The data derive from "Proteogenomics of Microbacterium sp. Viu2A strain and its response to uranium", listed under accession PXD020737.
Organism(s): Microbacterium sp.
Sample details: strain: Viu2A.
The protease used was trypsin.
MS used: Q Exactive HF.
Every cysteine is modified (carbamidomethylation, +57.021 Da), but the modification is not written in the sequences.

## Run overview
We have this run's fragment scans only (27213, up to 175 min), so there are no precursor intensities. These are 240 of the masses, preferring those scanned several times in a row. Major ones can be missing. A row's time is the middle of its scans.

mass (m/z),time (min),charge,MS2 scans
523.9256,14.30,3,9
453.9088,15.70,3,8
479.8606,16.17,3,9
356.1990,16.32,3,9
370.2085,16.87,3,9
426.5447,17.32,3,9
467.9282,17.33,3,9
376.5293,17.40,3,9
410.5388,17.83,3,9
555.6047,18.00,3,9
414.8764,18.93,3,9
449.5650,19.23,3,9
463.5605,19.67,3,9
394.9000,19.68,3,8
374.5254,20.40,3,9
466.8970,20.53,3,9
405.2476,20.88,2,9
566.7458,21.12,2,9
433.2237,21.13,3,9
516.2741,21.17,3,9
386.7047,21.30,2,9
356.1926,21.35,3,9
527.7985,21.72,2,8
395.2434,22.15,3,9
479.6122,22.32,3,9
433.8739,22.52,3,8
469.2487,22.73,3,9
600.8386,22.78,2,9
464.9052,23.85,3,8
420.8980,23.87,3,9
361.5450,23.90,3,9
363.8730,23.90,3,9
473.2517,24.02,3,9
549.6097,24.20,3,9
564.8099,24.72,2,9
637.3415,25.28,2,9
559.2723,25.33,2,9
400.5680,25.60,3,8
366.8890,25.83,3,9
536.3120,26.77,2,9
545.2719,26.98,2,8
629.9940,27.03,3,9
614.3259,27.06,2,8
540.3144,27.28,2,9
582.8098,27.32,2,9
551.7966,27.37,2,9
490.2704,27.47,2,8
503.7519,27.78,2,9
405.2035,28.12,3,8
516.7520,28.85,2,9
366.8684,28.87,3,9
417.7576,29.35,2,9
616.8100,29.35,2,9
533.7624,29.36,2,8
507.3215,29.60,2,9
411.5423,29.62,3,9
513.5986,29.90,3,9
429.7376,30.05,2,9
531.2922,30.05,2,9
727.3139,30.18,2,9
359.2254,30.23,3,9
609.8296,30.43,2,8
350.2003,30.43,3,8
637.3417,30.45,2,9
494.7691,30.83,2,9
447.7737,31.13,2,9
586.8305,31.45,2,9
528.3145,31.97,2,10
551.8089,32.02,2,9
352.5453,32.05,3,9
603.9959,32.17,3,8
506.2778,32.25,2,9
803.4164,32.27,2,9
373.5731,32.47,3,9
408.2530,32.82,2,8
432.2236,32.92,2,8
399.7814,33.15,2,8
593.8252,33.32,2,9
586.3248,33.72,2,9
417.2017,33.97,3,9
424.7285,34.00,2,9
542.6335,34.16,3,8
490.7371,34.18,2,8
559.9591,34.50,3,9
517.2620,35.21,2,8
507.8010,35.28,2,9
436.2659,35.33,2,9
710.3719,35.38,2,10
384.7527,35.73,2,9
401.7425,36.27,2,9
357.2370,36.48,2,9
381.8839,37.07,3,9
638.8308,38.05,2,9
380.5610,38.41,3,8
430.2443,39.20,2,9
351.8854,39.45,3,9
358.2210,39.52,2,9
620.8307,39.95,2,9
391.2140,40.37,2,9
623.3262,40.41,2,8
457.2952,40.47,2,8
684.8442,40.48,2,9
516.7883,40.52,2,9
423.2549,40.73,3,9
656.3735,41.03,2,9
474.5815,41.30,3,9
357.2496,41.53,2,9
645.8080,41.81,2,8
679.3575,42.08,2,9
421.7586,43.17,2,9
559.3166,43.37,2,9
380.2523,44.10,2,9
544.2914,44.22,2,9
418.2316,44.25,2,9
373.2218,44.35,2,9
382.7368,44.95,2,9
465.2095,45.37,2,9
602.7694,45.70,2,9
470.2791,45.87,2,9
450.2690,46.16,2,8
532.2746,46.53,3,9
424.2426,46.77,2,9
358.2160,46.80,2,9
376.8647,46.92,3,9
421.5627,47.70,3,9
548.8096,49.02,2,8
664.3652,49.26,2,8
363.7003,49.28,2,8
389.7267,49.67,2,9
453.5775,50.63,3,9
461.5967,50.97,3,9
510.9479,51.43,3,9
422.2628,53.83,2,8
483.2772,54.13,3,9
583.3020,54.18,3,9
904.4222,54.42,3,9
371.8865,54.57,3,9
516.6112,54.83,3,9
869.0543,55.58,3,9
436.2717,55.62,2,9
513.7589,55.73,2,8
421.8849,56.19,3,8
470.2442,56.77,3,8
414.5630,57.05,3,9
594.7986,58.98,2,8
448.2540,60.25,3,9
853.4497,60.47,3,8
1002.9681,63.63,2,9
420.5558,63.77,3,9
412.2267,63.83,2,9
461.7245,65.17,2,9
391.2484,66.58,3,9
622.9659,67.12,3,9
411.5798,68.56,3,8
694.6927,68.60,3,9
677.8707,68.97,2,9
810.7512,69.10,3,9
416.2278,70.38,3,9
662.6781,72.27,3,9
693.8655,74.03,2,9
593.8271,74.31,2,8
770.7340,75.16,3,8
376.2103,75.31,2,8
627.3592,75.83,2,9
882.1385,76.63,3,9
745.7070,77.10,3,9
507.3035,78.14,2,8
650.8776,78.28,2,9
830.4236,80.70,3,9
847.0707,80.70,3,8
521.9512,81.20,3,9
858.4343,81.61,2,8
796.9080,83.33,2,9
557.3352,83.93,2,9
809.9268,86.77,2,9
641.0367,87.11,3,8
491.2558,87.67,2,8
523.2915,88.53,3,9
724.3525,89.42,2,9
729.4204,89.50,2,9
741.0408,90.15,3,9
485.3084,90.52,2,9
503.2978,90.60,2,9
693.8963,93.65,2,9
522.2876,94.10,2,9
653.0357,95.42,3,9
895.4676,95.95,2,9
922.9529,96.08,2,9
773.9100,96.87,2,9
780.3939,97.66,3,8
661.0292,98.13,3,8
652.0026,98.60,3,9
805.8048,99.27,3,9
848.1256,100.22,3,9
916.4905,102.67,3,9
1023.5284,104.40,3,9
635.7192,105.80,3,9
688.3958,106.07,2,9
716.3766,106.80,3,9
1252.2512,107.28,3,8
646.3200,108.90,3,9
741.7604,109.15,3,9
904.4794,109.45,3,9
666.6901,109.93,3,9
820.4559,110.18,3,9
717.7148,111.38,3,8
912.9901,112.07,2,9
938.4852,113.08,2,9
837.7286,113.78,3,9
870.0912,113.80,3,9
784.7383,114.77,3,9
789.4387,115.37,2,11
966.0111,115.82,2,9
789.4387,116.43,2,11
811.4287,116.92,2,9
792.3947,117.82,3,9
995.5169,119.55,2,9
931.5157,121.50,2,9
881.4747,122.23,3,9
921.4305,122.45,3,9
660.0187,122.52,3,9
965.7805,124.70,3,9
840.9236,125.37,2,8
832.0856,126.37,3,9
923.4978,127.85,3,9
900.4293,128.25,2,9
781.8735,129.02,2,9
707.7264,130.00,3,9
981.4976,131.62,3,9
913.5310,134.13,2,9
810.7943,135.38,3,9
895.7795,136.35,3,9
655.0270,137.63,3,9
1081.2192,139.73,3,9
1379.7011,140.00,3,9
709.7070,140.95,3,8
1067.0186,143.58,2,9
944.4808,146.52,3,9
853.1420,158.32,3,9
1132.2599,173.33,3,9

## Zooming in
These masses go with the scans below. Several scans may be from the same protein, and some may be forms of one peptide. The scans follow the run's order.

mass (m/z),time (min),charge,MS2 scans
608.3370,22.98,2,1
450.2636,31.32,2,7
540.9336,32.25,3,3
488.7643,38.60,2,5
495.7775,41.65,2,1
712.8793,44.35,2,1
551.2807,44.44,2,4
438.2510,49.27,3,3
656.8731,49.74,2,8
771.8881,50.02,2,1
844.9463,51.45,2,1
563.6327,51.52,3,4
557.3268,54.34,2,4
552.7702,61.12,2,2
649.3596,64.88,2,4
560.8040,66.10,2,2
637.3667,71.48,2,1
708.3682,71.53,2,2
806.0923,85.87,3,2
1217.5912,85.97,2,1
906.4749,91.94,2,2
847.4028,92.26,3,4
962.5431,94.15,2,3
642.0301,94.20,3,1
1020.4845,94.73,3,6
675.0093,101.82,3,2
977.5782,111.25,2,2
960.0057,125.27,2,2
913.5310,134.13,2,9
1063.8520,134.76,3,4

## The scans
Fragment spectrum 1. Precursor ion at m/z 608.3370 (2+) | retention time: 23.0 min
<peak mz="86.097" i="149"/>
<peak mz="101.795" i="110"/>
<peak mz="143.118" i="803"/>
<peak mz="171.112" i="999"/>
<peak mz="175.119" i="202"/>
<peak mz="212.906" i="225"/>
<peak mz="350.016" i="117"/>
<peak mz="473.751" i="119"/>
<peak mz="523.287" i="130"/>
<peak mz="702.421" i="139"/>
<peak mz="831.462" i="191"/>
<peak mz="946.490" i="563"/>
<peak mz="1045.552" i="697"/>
Match: AVVDENTAIKR
Est. probability: 0.99
Protein: Methylisocitrate lyase (prpB, A0AAD3ZYM9, Microbacterium maritypicum)
Explained peaks:
ion	m/z
imm. L/I	86.10
a2	143.12
b2	171.11
y1	175.12
y8^2	473.75
y9^2	523.29
y6	702.42
y7	831.46
y8	946.49
y9	1045.55

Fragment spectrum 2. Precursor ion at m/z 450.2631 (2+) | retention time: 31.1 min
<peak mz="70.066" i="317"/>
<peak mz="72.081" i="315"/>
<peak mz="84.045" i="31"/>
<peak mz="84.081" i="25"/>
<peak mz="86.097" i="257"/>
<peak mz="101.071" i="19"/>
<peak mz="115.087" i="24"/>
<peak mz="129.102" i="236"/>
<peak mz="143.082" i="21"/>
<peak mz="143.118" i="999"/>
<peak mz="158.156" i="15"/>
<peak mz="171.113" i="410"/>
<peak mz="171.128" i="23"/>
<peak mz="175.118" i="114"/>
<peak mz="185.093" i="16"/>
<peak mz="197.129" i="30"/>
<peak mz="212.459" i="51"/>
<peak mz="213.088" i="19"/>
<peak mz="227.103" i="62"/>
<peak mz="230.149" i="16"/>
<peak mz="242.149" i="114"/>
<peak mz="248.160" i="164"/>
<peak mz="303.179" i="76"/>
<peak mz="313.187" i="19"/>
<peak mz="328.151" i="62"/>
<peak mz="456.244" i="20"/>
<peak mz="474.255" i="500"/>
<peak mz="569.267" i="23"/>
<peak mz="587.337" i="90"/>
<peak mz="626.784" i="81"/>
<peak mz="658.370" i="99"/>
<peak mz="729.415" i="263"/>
Match: AVAALPETK
Est. probability: 0.99
Protein: Isocitrate lyase/phosphoenolpyruvate mutase family protein (PWF71_09870, A0AAJ5SH37, Microbacterium maritypicum)
Explained peaks:
ion	m/z
imm. P	70.07
imm. V	72.08
imm. E-H2O	84.05
imm. K-NH3	84.08
imm. L/I	86.10
AA-CO internal	115.09
y1-H2O	129.10
AA internal	143.08
a2	143.12
b2	171.11
PE internal	227.10
y2-H2O	230.15
b3	242.15
y2	248.16
b4	313.19
PET internal	328.15
y4-H2O	456.24
y4	474.26
y5	587.34
y6	658.37
y7	729.42

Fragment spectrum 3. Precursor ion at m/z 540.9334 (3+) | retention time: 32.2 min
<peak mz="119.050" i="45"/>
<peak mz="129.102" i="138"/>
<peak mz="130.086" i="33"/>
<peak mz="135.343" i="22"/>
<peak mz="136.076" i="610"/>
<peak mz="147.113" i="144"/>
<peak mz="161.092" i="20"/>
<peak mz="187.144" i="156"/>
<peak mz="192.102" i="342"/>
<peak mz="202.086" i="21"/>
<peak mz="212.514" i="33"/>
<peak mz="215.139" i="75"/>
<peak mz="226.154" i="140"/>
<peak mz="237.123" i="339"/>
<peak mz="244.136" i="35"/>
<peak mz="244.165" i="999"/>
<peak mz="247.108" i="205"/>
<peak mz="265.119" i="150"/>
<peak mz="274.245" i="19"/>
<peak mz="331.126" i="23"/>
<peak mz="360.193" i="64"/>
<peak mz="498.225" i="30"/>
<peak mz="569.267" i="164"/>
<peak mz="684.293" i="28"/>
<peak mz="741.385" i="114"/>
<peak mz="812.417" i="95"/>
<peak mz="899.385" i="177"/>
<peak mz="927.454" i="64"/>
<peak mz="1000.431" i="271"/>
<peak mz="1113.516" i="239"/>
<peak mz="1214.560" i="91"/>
Match: YTLTSGADAPERDPK
Est. probability: 0.90
Protein: ATP-binding protein (MLI01_01390, A0A4Y4B4Z1, Microbacterium maritypicum)
Explained peaks:
ion	m/z
y1-H2O	129.10
y1-NH3	130.09
imm. Y	136.08
y1	147.11
TL-CO internal	187.14
TL internal	215.14
y2-H2O	226.15
a2	237.12
y2	244.17
b2-H2O	247.11
b2	265.12
SGAD internal	331.13
b3-H2O	360.19
y6	741.39
y7	812.42
y8	927.45

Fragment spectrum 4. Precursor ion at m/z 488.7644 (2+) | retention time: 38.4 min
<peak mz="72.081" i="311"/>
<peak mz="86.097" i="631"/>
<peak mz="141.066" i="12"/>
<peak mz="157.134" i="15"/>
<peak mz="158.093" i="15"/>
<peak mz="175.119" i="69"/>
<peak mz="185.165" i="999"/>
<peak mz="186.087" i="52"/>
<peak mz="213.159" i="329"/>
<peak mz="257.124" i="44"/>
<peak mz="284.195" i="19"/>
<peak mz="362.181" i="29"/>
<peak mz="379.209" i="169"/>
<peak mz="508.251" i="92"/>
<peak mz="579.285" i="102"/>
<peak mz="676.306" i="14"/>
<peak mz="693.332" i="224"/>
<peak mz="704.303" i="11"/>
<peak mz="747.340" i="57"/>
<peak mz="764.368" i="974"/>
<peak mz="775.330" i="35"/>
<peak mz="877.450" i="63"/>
Match: VIANAEGFR
Est. probability: 0.99
Protein: Molecular chaperone DnaK (dnaK, A0ACD4B5A9, Microbacterium maritypicum)
Explained peaks:
ion	m/z
imm. V	72.08
imm. L/I	86.10
y1-NH3	158.09
y1	175.12
a2	185.17
AN internal	186.09
b2	213.16
ANA internal	257.12
b3	284.20
y3-NH3	362.18
y3	379.21
y4	508.25
y5	579.29
y6-NH3	676.31
y6	693.33
y7-NH3	747.34
y7	764.37
y8	877.45

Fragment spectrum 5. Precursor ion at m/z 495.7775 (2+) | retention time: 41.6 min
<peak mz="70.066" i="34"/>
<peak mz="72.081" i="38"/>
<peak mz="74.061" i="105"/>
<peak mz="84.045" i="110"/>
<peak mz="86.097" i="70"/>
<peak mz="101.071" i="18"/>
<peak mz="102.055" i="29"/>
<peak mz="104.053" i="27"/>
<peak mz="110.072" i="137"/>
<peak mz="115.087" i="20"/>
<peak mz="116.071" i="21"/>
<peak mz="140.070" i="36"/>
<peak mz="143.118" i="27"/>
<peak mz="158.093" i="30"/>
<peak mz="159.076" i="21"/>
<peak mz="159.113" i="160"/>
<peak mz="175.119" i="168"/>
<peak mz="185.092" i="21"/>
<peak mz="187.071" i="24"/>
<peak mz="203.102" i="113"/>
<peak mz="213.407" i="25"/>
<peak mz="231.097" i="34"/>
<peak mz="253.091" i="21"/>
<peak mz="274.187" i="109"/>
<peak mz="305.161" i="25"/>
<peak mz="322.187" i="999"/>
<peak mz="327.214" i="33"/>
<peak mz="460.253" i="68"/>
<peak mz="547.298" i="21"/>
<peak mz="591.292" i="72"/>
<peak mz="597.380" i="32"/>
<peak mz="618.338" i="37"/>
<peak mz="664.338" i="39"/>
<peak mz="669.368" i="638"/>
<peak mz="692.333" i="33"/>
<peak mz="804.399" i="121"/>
Match: GLRGVADFR
Est. probability: 0.90
Protein: Amidohydrolase (DC432_14890, A0A2T7VZK8, Microbacterium testaceum)
Explained peaks:
ion	m/z
imm. V	72.08
imm. L/I	86.10
a2	143.12
y1-NH3	158.09
AD-CO internal	159.08
y1	175.12
AD internal	187.07
y2-NH3	305.16
y2	322.19
b3	327.21
y6	664.34
b7	669.37

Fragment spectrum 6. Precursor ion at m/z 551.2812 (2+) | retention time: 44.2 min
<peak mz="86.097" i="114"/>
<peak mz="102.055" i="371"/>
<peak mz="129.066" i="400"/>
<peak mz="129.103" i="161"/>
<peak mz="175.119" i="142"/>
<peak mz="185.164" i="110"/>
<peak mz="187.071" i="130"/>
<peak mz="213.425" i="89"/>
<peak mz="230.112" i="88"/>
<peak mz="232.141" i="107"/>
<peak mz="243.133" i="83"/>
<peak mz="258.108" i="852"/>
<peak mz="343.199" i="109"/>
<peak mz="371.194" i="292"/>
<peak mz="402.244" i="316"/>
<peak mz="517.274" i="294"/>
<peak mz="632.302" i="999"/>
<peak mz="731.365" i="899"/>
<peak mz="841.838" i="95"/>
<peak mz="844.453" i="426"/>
Match: AGELVDDAVGR
Est. probability: 0.99
Protein: NAD-dependent succinate-semialdehyde dehydrogenase (NMQ05_14295, A0ACD4B3R4, Microbacterium maritypicum)
Explained peaks:
ion	m/z
imm. L/I	86.10
imm. E	102.06
b2	129.07
y1	175.12
GE internal	187.07
a3	230.11
y2	232.14
EL internal	243.13
b3	258.11
a4	343.20
b4	371.19
y4	402.24
y5	517.27
y6	632.30
y7	731.37
y8	844.45

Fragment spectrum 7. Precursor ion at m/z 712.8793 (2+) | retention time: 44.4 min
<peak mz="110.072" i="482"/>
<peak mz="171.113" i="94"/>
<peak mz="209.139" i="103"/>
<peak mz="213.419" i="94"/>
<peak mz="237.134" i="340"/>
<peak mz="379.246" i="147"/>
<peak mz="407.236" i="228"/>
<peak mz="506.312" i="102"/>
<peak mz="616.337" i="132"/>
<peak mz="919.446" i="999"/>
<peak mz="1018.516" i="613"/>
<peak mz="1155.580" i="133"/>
Match: GLVHVSTDQEALR
Est. probability: 0.90
Protein: Tyrosine--tRNA ligase (tyrS, A0AAD3ZYT3, Microbacterium maritypicum)
Explained peaks:
ion	m/z
imm. H	110.07
b2	171.11
VH-CO internal	209.14
VH internal	237.13
a4	379.25
b4	407.24
b5	506.31
y5	616.34
y8	919.45
y9	1018.52
y10	1155.58

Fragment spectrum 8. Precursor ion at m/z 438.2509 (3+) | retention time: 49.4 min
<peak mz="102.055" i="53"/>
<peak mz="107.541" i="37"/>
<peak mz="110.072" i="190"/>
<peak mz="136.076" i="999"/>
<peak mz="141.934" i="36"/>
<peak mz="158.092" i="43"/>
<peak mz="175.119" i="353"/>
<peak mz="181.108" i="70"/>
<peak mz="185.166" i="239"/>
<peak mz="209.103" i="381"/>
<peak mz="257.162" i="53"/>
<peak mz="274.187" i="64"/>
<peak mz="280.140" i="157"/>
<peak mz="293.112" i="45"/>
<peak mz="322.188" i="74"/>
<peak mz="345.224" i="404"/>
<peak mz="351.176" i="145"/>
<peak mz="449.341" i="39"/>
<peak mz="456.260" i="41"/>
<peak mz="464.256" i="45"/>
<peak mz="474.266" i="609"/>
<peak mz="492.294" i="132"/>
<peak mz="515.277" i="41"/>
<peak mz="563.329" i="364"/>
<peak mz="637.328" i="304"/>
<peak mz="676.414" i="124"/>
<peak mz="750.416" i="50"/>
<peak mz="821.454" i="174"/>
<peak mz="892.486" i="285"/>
Match: VIAHAALYEAVR
Est. probability: 0.99
Protein: Amidohydrolase (DC432_14890, A0A2T7VZK8, Microbacterium testaceum)
Explained peaks:
ion	m/z
imm. E	102.06
imm. H	110.07
imm. Y	136.08
y1-NH3	158.09
y1	175.12
AH-CO internal	181.11
a2	185.17
AH internal	209.10
y2-NH3	257.16
y2	274.19
AHA internal	280.14
YE internal	293.11
IAH internal	322.19
y3	345.22
AHAA internal	351.18
y4-H2O	456.26
y4	474.27
b5	492.29
y9^2	515.28
b6	563.33
y5	637.33
b7	676.41
y6	750.42
y7	821.45
y8	892.49

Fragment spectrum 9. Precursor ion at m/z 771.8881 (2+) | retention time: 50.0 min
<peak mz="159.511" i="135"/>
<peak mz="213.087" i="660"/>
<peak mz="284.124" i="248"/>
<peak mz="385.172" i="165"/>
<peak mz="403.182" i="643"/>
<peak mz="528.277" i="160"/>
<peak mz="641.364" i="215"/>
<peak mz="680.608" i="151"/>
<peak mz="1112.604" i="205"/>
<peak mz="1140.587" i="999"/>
Match: LREELPATTEPDAT
Est. probability: 0.60
Protein: Acyl-phosphate glycerol 3-phosphate acyltransferase (F6W70_05325, A0AAD3ZZC2, Microbacterium maritypicum), if the peptide is right
Explained peaks:
ion	m/z
PD internal	213.09
PDA internal	284.12
y4-H2O	385.17
y4	403.18
b4	528.28
b5	641.36
b10	1140.59

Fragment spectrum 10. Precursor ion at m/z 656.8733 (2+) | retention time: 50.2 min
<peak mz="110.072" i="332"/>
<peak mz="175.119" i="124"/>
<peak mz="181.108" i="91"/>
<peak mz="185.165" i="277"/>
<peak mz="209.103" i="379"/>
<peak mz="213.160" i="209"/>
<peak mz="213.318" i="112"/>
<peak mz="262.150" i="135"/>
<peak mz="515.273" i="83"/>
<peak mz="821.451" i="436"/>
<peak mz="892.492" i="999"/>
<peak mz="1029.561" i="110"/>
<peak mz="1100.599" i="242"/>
The same neutral mass as scan 8, in a different charge state. Recurring here: scan 8's y1, y7, y8 and y9^2.
Match: VIAHAALYEAVR
Est. probability: 0.90
Protein: Amidohydrolase (DC432_14890, A0A2T7VZK8, Microbacterium testaceum)
Explained peaks:
ion	m/z
imm. H	110.07
y1	175.12
AH-CO internal	181.11
a2	185.17
AH internal	209.10
b2	213.16
y9^2	515.27
y7	821.45
y8	892.49
y9	1029.56
y10	1100.60

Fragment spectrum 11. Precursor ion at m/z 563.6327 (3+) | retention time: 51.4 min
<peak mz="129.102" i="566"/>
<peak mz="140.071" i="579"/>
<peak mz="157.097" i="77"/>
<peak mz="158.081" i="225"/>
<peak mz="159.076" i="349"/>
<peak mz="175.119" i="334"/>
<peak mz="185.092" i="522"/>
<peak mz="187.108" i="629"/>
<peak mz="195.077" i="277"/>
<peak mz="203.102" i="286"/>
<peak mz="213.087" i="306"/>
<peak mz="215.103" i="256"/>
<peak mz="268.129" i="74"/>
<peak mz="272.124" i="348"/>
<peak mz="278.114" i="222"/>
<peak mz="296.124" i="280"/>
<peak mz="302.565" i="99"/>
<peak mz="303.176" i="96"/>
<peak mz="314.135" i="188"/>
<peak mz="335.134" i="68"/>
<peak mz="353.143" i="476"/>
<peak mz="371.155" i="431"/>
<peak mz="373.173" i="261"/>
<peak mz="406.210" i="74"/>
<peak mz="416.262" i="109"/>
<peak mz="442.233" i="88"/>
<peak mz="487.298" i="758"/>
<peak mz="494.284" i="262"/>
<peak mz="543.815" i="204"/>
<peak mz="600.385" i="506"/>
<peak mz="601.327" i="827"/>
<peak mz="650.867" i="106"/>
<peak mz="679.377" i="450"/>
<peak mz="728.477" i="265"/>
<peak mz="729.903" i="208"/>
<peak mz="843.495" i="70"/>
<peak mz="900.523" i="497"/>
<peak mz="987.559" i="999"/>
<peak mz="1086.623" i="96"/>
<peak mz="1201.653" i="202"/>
Match: ETTGVDVSGDKIALQR
Est. probability: 0.99
Protein: Molecular chaperone DnaK (dnaK, A0ACD4B5A9, Microbacterium maritypicum)
Explained peaks:
ion	m/z
GV-CO internal	129.10
GV internal	157.10
TG internal	159.08
y1	175.12
VS internal	187.11
a2	203.10
b2-H2O	213.09
VD internal	215.10
GVD internal	272.12
y2	303.18
b3-H2O	314.14
b4-H2O	371.16
TGVD internal	373.17
y3	416.26
y4	487.30
y9^2	494.28
y10^2	543.82
y5	600.39
y11^2	601.33
y12^2	650.87
y13^2	679.38
y6	728.48
y14^2	729.90
y7	843.50
y8	900.52
y9	987.56
y10	1086.62
y11	1201.65

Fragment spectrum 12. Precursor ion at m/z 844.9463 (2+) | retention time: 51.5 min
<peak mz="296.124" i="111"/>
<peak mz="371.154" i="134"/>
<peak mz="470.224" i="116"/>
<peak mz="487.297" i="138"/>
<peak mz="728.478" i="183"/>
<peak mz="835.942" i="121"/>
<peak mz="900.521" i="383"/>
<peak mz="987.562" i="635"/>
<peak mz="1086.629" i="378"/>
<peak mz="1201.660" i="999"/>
Same neutral mass as scan 11, at another charge and at about the same time. Shared peaks include scan 11's y4, y6, y8, y9, y10 and y11.
Match: ETTGVDVSGDKIALQR
Est. probability: 0.90
Protein: Molecular chaperone DnaK (dnaK, A0ACD4B5A9, Microbacterium maritypicum)
Explained peaks:
ion	m/z
b4-H2O	371.15
b5-H2O	470.22
y4	487.30
y6	728.48
precursor-H2O^2	835.94
y8	900.52
y9	987.56
y10	1086.63
y11	1201.66

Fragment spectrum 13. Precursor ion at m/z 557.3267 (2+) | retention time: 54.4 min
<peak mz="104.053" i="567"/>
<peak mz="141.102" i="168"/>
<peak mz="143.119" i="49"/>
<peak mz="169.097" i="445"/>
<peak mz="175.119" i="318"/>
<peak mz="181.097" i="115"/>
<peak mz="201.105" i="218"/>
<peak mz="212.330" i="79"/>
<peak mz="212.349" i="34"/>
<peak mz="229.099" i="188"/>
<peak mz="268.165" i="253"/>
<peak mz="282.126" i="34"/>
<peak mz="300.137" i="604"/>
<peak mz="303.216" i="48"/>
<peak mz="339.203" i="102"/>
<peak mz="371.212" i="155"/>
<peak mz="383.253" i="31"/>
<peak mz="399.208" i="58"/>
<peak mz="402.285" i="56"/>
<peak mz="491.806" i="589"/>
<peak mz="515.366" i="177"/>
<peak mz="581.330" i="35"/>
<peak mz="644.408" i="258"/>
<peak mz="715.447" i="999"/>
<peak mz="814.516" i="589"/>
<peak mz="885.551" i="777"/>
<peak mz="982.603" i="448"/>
Match: MPAVAELVKR
Est. probability: 0.99
Protein: Molecular chaperone DnaK (dnaK, A0ACD4B5A9, Microbacterium maritypicum)
Explained peaks:
ion	m/z
imm. M	104.05
PA-CO internal	141.10
PA internal	169.10
y1	175.12
a2	201.11
b2	229.10
PAV internal	268.17
b3-H2O	282.13
b3	300.14
y2	303.22
PAVA internal	339.20
a4	371.21
b4	399.21
y3	402.29
y9^2	491.81
y4	515.37
PAVAEL internal	581.33
y5	644.41
y6	715.45
y7	814.52
y8	885.55
y9	982.60

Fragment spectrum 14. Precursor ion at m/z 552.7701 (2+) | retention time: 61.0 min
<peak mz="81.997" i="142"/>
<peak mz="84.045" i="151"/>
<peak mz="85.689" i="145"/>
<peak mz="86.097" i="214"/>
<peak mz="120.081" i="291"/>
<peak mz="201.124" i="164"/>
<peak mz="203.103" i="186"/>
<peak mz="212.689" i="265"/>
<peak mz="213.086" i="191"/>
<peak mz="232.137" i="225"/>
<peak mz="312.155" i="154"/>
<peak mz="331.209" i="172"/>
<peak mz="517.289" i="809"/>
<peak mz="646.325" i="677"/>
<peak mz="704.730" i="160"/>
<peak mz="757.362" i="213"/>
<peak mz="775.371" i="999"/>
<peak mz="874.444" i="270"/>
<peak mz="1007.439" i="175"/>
Match: ETVEEWVGR
Est. probability: 0.99
Protein: Tyrosine--tRNA ligase (tyrS, A0AAD3ZYT3, Microbacterium maritypicum)
Explained peaks:
ion	m/z
imm. E-H2O	84.05
TV internal	201.12
a2	203.10
b2-H2O	213.09
y2	232.14
b3-H2O	312.16
y3	331.21
y4	517.29
y5	646.33
y6-H2O	757.36
y6	775.37
y7	874.44

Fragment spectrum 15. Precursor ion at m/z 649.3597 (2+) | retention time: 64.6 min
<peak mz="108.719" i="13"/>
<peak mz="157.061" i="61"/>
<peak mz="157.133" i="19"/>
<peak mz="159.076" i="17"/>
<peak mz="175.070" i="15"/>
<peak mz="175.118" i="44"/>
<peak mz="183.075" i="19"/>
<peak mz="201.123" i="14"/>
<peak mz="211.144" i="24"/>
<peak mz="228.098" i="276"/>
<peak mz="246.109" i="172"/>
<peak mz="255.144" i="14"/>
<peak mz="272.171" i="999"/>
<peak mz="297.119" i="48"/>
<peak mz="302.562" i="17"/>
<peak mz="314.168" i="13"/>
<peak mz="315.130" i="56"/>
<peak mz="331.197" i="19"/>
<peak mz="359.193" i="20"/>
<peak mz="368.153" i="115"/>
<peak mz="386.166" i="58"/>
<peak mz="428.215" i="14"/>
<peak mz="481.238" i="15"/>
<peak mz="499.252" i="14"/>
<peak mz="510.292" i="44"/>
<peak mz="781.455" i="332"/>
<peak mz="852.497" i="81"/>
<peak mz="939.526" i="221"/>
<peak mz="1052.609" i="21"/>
Match: SSALSAPIIADPR
Est. probability: 0.99
Protein: NAD-dependent succinate-semialdehyde dehydrogenase (NMQ05_14295, A0ACD4B3R4, Microbacterium maritypicum)
Explained peaks:
ion	m/z
b2-H2O	157.06
SA internal	159.08
b2	175.07
y1	175.12
LS internal	201.12
PI internal	211.14
b3-H2O	228.10
b3	246.11
y2-NH3	255.14
y2	272.17
a4	331.20
b4	359.19
b5-H2O	428.22
b6-H2O	499.25
PIIAD internal	510.29
y7	781.46
y8	852.50
y9	939.53
y10	1052.61

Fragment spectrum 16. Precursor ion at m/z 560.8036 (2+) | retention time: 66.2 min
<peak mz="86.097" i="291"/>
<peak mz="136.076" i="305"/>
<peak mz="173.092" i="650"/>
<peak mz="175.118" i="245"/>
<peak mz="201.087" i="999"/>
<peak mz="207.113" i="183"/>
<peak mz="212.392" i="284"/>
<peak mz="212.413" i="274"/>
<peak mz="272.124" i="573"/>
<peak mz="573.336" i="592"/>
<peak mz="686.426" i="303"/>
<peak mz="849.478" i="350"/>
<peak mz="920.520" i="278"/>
Match: AEAYIIDAVR
Est. probability: 0.99
Protein: Acetyl-CoA acetyltransferase (atoB, A0A4Y4B6Y5, Microbacterium maritypicum)
Explained peaks:
ion	m/z
imm. L/I	86.10
imm. Y	136.08
a2	173.09
y1	175.12
b2	201.09
b3	272.12
y5	573.34
y6	686.43
y7	849.48
y8	920.52

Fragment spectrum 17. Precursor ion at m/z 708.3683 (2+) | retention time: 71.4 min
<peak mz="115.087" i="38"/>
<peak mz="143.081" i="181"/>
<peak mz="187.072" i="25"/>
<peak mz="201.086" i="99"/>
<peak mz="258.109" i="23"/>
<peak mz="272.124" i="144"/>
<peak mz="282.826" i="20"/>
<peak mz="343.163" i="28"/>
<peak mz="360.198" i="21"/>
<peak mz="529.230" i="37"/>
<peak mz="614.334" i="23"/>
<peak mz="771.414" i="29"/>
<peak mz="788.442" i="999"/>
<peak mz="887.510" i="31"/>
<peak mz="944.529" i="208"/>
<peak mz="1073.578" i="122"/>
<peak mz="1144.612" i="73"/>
Match: AAEAEGVPFALNAR
Est. probability: 0.99
Protein: Isocitrate lyase/phosphoenolpyruvate mutase family protein (PWF71_09870, A0AAJ5SH37, Microbacterium maritypicum)
Explained peaks:
ion	m/z
a2	115.09
b2	143.08
EG internal	187.07
AE internal	201.09
AEG internal	258.11
b3	272.12
b4	343.16
y3	360.20
b6	529.23
PFALNA internal	614.33
y7-NH3	771.41
y7	788.44
y8	887.51
y9	944.53
y10	1073.58
y11	1144.61

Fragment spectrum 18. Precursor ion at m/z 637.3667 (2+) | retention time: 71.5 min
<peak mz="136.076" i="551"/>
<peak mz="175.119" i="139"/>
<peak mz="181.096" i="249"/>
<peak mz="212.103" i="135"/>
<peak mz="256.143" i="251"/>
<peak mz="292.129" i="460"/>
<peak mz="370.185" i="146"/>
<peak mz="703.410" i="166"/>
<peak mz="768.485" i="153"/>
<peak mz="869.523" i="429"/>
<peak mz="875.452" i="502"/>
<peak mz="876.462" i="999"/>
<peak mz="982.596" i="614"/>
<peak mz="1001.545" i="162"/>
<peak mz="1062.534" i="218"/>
Match: YQLTAAQPLLR
Est. probability: 0.90
Protein: ATP-binding protein (MLI01_01390, A0A4Y4B4Z1, Microbacterium maritypicum)
Explained peaks:
ion	m/z
imm. Y	136.08
y1	175.12
b2	292.13
y8	869.52
y9	982.60

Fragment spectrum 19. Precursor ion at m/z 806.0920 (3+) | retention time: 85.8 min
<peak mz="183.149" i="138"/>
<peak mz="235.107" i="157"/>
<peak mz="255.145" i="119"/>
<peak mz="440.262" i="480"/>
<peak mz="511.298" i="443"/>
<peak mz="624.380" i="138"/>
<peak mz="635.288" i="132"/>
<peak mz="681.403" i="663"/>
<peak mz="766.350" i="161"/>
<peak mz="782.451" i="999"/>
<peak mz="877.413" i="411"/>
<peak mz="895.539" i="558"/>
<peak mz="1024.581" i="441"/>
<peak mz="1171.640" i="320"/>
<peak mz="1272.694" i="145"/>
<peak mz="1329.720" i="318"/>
Match: DFTRDNKPLGTFELTGIAPAPR
Est. probability: 0.99
Protein: Molecular chaperone DnaK (dnaK, A0ACD4B5A9, Microbacterium maritypicum)
Explained peaks:
ion	m/z
a2	235.11
y2-NH3	255.15
y4	440.26
y5	511.30
y6	624.38
b5	635.29
y7	681.40
y8	782.45
b7	877.41
y9	895.54
y10	1024.58
y11	1171.64
y12	1272.69
y13	1329.72

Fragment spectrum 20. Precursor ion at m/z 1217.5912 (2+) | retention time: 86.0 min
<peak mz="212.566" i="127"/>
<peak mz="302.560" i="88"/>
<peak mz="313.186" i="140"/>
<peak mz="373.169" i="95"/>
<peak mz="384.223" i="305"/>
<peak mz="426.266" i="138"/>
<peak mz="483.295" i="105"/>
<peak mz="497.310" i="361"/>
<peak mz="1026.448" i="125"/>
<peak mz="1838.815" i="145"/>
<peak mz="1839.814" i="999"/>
Match: IAAAVAVPVSADLDDGYGDAGETTR
Est. probability: 0.60
Protein: Isocitrate lyase/phosphoenolpyruvate mutase family protein (PWF71_09870, A0AAJ5SH37, Microbacterium maritypicum), if the peptide is right
Explained peaks:
ion	m/z
AAAV internal	313.19
VSAD internal	373.17
b5	426.27
b6	497.31
y10	1026.45
y18	1838.82

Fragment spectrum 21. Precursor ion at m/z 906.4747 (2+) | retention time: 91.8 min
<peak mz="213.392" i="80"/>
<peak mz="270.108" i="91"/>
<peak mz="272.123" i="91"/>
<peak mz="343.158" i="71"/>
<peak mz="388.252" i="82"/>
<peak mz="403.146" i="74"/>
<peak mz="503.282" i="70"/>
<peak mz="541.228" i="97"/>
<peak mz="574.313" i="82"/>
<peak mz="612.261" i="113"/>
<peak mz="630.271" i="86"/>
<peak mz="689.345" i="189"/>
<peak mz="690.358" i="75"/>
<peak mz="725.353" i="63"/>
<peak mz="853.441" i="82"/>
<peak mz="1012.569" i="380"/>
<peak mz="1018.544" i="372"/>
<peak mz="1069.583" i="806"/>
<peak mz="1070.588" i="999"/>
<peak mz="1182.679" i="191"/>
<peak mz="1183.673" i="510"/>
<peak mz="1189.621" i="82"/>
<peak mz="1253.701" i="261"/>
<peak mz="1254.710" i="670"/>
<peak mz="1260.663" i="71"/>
Match: GTEDGVAIGPLIDADAVAK
Est. probability: 0.99
Protein: NAD-dependent succinate-semialdehyde dehydrogenase (NMQ05_14295, A0ACD4B3R4, Microbacterium maritypicum)
Explained peaks:
ion	m/z
b3-H2O	270.11
DGV internal	272.12
DGVA internal	343.16
y4	388.25
b4	403.15
y5	503.28
b6-H2O	541.23
y6	574.31
b7-H2O	612.26
b7	630.27
y7	689.35
b8-H2O	725.35
y10	1012.57
y11	1069.58
y11 13C	1070.59
y12	1182.68
y13	1253.70

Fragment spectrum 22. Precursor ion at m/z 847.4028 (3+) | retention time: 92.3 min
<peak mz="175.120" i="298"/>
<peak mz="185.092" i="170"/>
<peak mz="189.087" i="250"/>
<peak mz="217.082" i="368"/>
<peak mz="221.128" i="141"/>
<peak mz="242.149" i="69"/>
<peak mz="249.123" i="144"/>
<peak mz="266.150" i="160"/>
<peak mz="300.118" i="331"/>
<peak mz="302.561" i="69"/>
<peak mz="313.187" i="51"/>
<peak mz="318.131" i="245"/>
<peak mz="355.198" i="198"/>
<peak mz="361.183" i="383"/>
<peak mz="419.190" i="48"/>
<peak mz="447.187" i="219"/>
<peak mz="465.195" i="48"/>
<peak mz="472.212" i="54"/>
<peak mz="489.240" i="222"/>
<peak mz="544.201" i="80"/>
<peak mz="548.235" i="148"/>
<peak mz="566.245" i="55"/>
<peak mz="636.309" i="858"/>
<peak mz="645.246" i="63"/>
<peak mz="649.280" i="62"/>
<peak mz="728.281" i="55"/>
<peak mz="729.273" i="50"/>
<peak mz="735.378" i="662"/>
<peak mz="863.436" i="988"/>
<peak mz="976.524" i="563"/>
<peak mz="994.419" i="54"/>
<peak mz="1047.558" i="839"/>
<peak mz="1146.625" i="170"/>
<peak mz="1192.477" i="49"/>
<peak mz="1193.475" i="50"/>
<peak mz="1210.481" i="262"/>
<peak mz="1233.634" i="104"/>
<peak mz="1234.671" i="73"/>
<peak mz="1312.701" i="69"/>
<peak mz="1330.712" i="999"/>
Match: SETFTTADDNQPSVAIQVFQGER
Est. probability: 0.99
Protein: Molecular chaperone DnaK (dnaK, A0ACD4B5A9, Microbacterium maritypicum)
Explained peaks:
ion	m/z
y1	175.12
PS internal	185.09
a2	189.09
b2	217.08
TF-CO internal	221.13
IQ internal	242.15
TF internal	249.12
b3-H2O	300.12
AIQ internal	313.19
b3	318.13
PSVA internal	355.20
y3	361.18
b4-H2O	447.19
b4	465.20
y4-NH3	472.21
y4	489.24
b5-H2O	548.24
b5	566.25
y5	636.31
b6-H2O	649.28
y6	735.38
y7	863.44
y8	976.52
y9	1047.56
y10	1146.63
b11-H2O	1192.48
b11-H2O 13C	1193.48
b11	1210.48
y12-H2O	1312.70
y12	1330.71

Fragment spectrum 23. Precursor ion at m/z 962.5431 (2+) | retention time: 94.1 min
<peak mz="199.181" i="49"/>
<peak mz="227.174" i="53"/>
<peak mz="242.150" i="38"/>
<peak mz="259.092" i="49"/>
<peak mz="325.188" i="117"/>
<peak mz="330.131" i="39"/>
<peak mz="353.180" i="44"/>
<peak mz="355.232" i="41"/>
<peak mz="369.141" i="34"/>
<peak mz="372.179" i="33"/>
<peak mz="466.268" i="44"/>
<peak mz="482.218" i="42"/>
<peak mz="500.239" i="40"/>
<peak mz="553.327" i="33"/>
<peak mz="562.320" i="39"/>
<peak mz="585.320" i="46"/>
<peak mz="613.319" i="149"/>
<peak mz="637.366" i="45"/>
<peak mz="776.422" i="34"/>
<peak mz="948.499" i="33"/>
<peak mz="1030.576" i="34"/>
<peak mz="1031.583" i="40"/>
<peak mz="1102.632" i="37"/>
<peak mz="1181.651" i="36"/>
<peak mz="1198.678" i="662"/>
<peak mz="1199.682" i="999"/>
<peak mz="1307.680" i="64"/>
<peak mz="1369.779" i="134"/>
Match: LLEEAGLPAGVVNVVQTSK
Est. probability: 0.90
Protein: NAD-dependent succinate-semialdehyde dehydrogenase (NMQ05_14295, A0ACD4B3R4, Microbacterium maritypicum)
Explained peaks:
ion	m/z
a2	199.18
b2	227.17
AGL internal	242.15
PAGV internal	325.19
EEA internal	330.13
LEE internal	372.18
y5	562.32
a6	585.32
b6	613.32
y16-NH3^2	776.42
y12-NH3	1181.65
y12	1198.68

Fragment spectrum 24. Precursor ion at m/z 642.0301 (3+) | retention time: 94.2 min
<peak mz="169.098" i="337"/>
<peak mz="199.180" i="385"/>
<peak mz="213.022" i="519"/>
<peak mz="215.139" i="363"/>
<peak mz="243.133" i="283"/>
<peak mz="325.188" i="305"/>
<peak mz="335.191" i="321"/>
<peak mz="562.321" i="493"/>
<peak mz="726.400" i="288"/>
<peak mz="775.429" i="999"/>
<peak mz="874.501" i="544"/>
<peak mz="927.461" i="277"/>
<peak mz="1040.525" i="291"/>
Match: LLEEAGLPAGVVNVVQTSK
Est. probability: 0.90
Protein: NAD-dependent succinate-semialdehyde dehydrogenase (NMQ05_14295, A0ACD4B3R4, Microbacterium maritypicum)
Explained peaks:
ion	m/z
PA internal	169.10
a2	199.18
LE-CO internal	215.14
LE internal	243.13
PAGV internal	325.19
y3	335.19
y5	562.32
b7	726.40
y7	775.43
y8	874.50

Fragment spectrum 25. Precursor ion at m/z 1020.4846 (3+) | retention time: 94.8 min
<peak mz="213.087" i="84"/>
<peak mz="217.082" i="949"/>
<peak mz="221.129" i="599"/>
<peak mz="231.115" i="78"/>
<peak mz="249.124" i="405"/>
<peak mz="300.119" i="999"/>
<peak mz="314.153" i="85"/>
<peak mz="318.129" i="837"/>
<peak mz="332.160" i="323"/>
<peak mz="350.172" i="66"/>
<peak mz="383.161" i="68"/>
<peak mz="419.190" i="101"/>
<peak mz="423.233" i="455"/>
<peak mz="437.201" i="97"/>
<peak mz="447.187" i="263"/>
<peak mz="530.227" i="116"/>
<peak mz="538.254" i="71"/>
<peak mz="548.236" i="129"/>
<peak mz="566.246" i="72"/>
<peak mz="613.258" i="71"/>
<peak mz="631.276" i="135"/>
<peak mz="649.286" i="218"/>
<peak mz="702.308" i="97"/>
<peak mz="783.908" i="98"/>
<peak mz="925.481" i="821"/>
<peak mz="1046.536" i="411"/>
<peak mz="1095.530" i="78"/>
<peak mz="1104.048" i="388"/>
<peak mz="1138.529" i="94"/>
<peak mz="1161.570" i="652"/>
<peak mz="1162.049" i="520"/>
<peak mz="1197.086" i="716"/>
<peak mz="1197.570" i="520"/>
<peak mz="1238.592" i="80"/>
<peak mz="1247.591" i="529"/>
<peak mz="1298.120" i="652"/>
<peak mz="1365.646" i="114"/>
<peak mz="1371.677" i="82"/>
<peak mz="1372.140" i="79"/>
Compared with scan 22, the neutral mass is about 519.25 Da heavier. Shared peaks include scan 22's b2, b3 and b5.
Match: SETFTTADDNQPSVAIQVFQGERDFTR
Est. probability: 0.90
Protein: Molecular chaperone DnaK (dnaK, A0ACD4B5A9, Microbacterium maritypicum)
Explained peaks:
ion	m/z
b2	217.08
TF-CO internal	221.13
TF-H2O internal	231.12
TF internal	249.12
b3-H2O	300.12
b3	318.13
TFT-H2O internal	332.16
TFT internal	350.17
y3	423.23
b4-H2O	447.19
y4	538.25
b5-H2O	548.24
b5	566.25
b6-H2O	649.29
y13^2	783.91
y16^2	925.48
y18^2	1046.54
y19-NH3^2	1095.53
y19^2	1104.05
y9-NH3	1138.53
y20^2	1161.57
y21^2	1197.09
y22-H2O^2	1238.59
y22^2	1247.59
y23^2	1298.12
y11-NH3	1365.65
y24^2	1371.68

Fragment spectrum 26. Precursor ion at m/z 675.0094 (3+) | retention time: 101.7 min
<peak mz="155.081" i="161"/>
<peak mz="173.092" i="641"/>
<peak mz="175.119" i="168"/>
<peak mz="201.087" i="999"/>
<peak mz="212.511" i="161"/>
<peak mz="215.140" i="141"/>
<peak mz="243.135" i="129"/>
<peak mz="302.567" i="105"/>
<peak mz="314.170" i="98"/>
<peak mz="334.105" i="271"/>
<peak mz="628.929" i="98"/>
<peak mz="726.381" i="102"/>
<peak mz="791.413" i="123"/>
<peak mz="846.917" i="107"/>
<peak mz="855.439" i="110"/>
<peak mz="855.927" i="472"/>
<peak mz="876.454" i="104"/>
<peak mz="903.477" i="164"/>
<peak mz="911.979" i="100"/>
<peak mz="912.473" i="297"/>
Match: AEIEEYAELVATEPFRR
Est. probability: 0.90
Protein: a variant or close relative of Tyrosine--tRNA ligase (tyrS, A0AAD3ZYT3, Microbacterium maritypicum)
Explained peaks:
ion	m/z
a2	173.09
y1	175.12
b2	201.09
EI-CO internal	215.14
EI internal	243.14
b3	314.17
y12^2	726.38
y14-NH3^2	846.92
y14^2	855.44
y7	876.45
y15^2	911.98

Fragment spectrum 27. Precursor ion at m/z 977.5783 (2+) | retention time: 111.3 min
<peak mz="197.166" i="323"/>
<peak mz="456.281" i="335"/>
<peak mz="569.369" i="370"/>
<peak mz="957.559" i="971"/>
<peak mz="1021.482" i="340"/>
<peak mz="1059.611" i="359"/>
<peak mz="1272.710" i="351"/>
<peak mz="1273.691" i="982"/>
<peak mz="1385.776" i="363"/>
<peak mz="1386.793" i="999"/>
Match: KDVLLIDVTPLSLGIETK
Est. probability: 0.60
Protein: Molecular chaperone DnaK (dnaK, A0ACD4B5A9, Microbacterium maritypicum), if the peptide is right
Explained peaks:
ion	m/z
b4	456.28
b5	569.37
y9	957.56
y12	1272.71
y13	1385.78

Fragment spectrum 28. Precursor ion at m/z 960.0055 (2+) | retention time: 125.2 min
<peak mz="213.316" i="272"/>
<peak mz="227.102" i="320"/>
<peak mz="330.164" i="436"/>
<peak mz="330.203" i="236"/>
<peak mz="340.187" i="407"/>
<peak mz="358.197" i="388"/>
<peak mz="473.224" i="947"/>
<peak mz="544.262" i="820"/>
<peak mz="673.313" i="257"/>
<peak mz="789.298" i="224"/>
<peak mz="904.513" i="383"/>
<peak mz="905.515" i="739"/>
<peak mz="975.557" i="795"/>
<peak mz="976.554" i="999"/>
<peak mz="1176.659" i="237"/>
Match: (+42.01)-TTIDAEATVAPLEFAVTK
Est. probability: 0.90
Protein: branched-chain-amino-acid transaminase (ilvE, A0A4Y4B6E4, Microbacterium maritypicum)
Explained peaks:
ion	m/z
b2-H2O	227.10
TID internal	330.16
a3	330.20
b3-H2O	340.19
b3	358.20
b4	473.22
b5	544.26
y8	904.51
y9	975.56

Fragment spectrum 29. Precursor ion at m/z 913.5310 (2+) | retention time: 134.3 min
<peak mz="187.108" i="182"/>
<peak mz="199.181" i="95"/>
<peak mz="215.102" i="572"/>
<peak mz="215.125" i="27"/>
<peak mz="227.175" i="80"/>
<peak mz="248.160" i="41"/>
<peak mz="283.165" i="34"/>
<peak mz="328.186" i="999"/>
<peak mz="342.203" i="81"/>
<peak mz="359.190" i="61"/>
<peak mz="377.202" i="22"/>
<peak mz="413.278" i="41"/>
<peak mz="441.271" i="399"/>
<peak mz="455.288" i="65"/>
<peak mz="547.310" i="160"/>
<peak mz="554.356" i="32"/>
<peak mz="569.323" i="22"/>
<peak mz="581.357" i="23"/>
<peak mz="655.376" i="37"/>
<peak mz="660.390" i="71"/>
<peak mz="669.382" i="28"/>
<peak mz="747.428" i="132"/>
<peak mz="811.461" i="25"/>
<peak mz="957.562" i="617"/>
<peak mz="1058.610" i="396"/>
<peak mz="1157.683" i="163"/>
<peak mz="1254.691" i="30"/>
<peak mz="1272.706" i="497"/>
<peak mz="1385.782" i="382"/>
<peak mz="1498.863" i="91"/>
Match: DVLLIDVTPLSLGIETK
Est. probability: 0.99
Protein: Molecular chaperone DnaK (dnaK, A0ACD4B5A9, Microbacterium maritypicum)
Explained peaks:
ion	m/z
a2	187.11
LL-CO internal	199.18
b2	215.10
LL internal	227.18
y2	248.16
b3	328.19
LID internal	342.20
y3-H2O	359.19
y3	377.20
a4	413.28
b4	441.27
LLID internal	455.29
y5	547.31
b5	554.36
y6	660.39
b6	669.38
y7	747.43
y9	957.56
y10	1058.61
y11	1157.68
y12-H2O	1254.69
y12	1272.71
y13	1385.78
y14	1498.86

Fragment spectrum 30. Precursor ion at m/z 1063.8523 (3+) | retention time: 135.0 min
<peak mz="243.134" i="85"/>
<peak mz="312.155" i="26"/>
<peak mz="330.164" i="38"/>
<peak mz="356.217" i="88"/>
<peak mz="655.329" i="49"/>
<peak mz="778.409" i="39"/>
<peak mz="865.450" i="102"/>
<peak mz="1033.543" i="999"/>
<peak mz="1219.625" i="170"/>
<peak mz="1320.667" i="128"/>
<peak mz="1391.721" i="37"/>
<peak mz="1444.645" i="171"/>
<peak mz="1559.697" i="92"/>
Match: ESLETLATYGVTTGLDM(+15.99)ATWPASQFQSLR
Est. probability: 0.90
Protein: Amidohydrolase (DC432_14890, A0A2T7VZK8, Microbacterium testaceum)
Explained peaks:
ion	m/z
LE internal	243.13
b3-H2O	312.16
b3	330.16
b6-H2O	655.33
y6	778.41
y7	865.45
y9	1033.54
y10	1219.63
y11	1320.67
y12	1391.72

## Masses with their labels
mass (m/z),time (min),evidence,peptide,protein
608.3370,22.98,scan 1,AVVDENTAIKR,prpB
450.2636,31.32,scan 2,AVAALPETK,Isocitrate lyase/phosphoenolpyruvate mutase family protein (A0AAJ5SH37)
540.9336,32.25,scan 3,YTLTSGADAPERDPK,ATP-binding protein (A0A4Y4B4Z1)
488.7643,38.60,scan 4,VIANAEGFR,dnaK
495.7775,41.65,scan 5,GLRGVADFR,Amidohydrolase (A0A2T7VZK8)
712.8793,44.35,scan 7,GLVHVSTDQEALR,tyrS
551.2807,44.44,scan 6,AGELVDDAVGR,NAD-dependent succinate-semialdehyde dehydrogenase (A0ACD4B3R4)
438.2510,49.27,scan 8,VIAHAALYEAVR,Amidohydrolase (A0A2T7VZK8)
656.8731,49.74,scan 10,VIAHAALYEAVR,Amidohydrolase (A0A2T7VZK8)
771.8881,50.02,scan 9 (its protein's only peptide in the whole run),LREELPATTEPDAT (uncertain),"Acyl-phosphate glycerol 3-phosphate acyltransferase (A0AAD3ZZC2), if the peptide is right (rests on one peptide)"
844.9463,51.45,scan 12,ETTGVDVSGDKIALQR,dnaK
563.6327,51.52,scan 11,ETTGVDVSGDKIALQR,dnaK
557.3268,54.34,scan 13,MPAVAELVKR,dnaK
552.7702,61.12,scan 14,ETVEEWVGR,tyrS
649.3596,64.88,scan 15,SSALSAPIIADPR,NAD-dependent succinate-semialdehyde dehydrogenase (A0ACD4B3R4)
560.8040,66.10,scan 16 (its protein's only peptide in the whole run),AEAYIIDAVR,atoB (rests on one peptide)
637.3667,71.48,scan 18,YQLTAAQPLLR,ATP-binding protein (A0A4Y4B4Z1)
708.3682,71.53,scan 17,AAEAEGVPFALNAR,Isocitrate lyase/phosphoenolpyruvate mutase family protein (A0AAJ5SH37)
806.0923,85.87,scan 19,DFTRDNKPLGTFELTGIAPAPR,dnaK
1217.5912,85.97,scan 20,IAAAVAVPVSADLDDGYGDAGETTR (uncertain),"Isocitrate lyase/phosphoenolpyruvate mutase family protein (A0AAJ5SH37), if the peptide is right"
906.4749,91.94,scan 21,GTEDGVAIGPLIDADAVAK,NAD-dependent succinate-semialdehyde dehydrogenase (A0ACD4B3R4)
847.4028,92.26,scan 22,SETFTTADDNQPSVAIQVFQGER,dnaK
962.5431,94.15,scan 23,LLEEAGLPAGVVNVVQTSK,NAD-dependent succinate-semialdehyde dehydrogenase (A0ACD4B3R4)
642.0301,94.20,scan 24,LLEEAGLPAGVVNVVQTSK,NAD-dependent succinate-semialdehyde dehydrogenase (A0ACD4B3R4)
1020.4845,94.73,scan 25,SETFTTADDNQPSVAIQVFQGERDFTR,dnaK
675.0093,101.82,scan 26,AEIEEYAELVATEPFRR,a variant or close relative of tyrS
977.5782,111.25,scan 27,KDVLLIDVTPLSLGIETK (uncertain),"dnaK, if the peptide is right"
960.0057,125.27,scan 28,(+42.01)-TTIDAEATVAPLEFAVTK,ilvE
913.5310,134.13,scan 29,DVLLIDVTPLSLGIETK,dnaK
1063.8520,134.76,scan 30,ESLETLATYGVTTGLDM(+15.99)ATWPASQFQSLR,Amidohydrolase (A0A2T7VZK8)

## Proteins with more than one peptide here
- Scans 2 and 17: 2 peptides of Isocitrate lyase/phosphoenolpyruvate mutase family protein (PWF71_09870, A0AAJ5SH37, Microbacterium maritypicum). These scans cover residues 33-41 and 129-142 of its 256 residues. Scan 20 may belong here too.
- Scans 3 and 18: 2 peptides of ATP-binding protein (MLI01_01390, A0A4Y4B4Z1, Microbacterium maritypicum). These scans cover residues 119-144 of its 2008 residues.
- Scans 4, 11, 12, 13, 19, 22, 25 and 29: 7 peptides of Molecular chaperone DnaK (dnaK, A0ACD4B5A9, Microbacterium maritypicum). These scans cover residues 26-34, 222-237, 322-331, 364-380 and 399-443 of its 621 residues. Scan 27 may belong here too.
- Scans 5, 8, 10 and 30: 3 peptides of Amidohydrolase (DC432_14890, A0A2T7VZK8, Microbacterium testaceum). These scans cover residues 76-113 and 187-198 of its 388 residues.
- Scans 6, 15, 21, 23 and 24: 4 peptides of NAD-dependent succinate-semialdehyde dehydrogenase (NMQ05_14295, A0ACD4B3R4, Microbacterium maritypicum). These scans cover residues 199-230 and 326-355 of its 488 residues.
- Scans 7, 14 and 26: 3 peptides of Tyrosine--tRNA ligase (tyrS, A0AAD3ZYT3, Microbacterium maritypicum) or of its close relatives.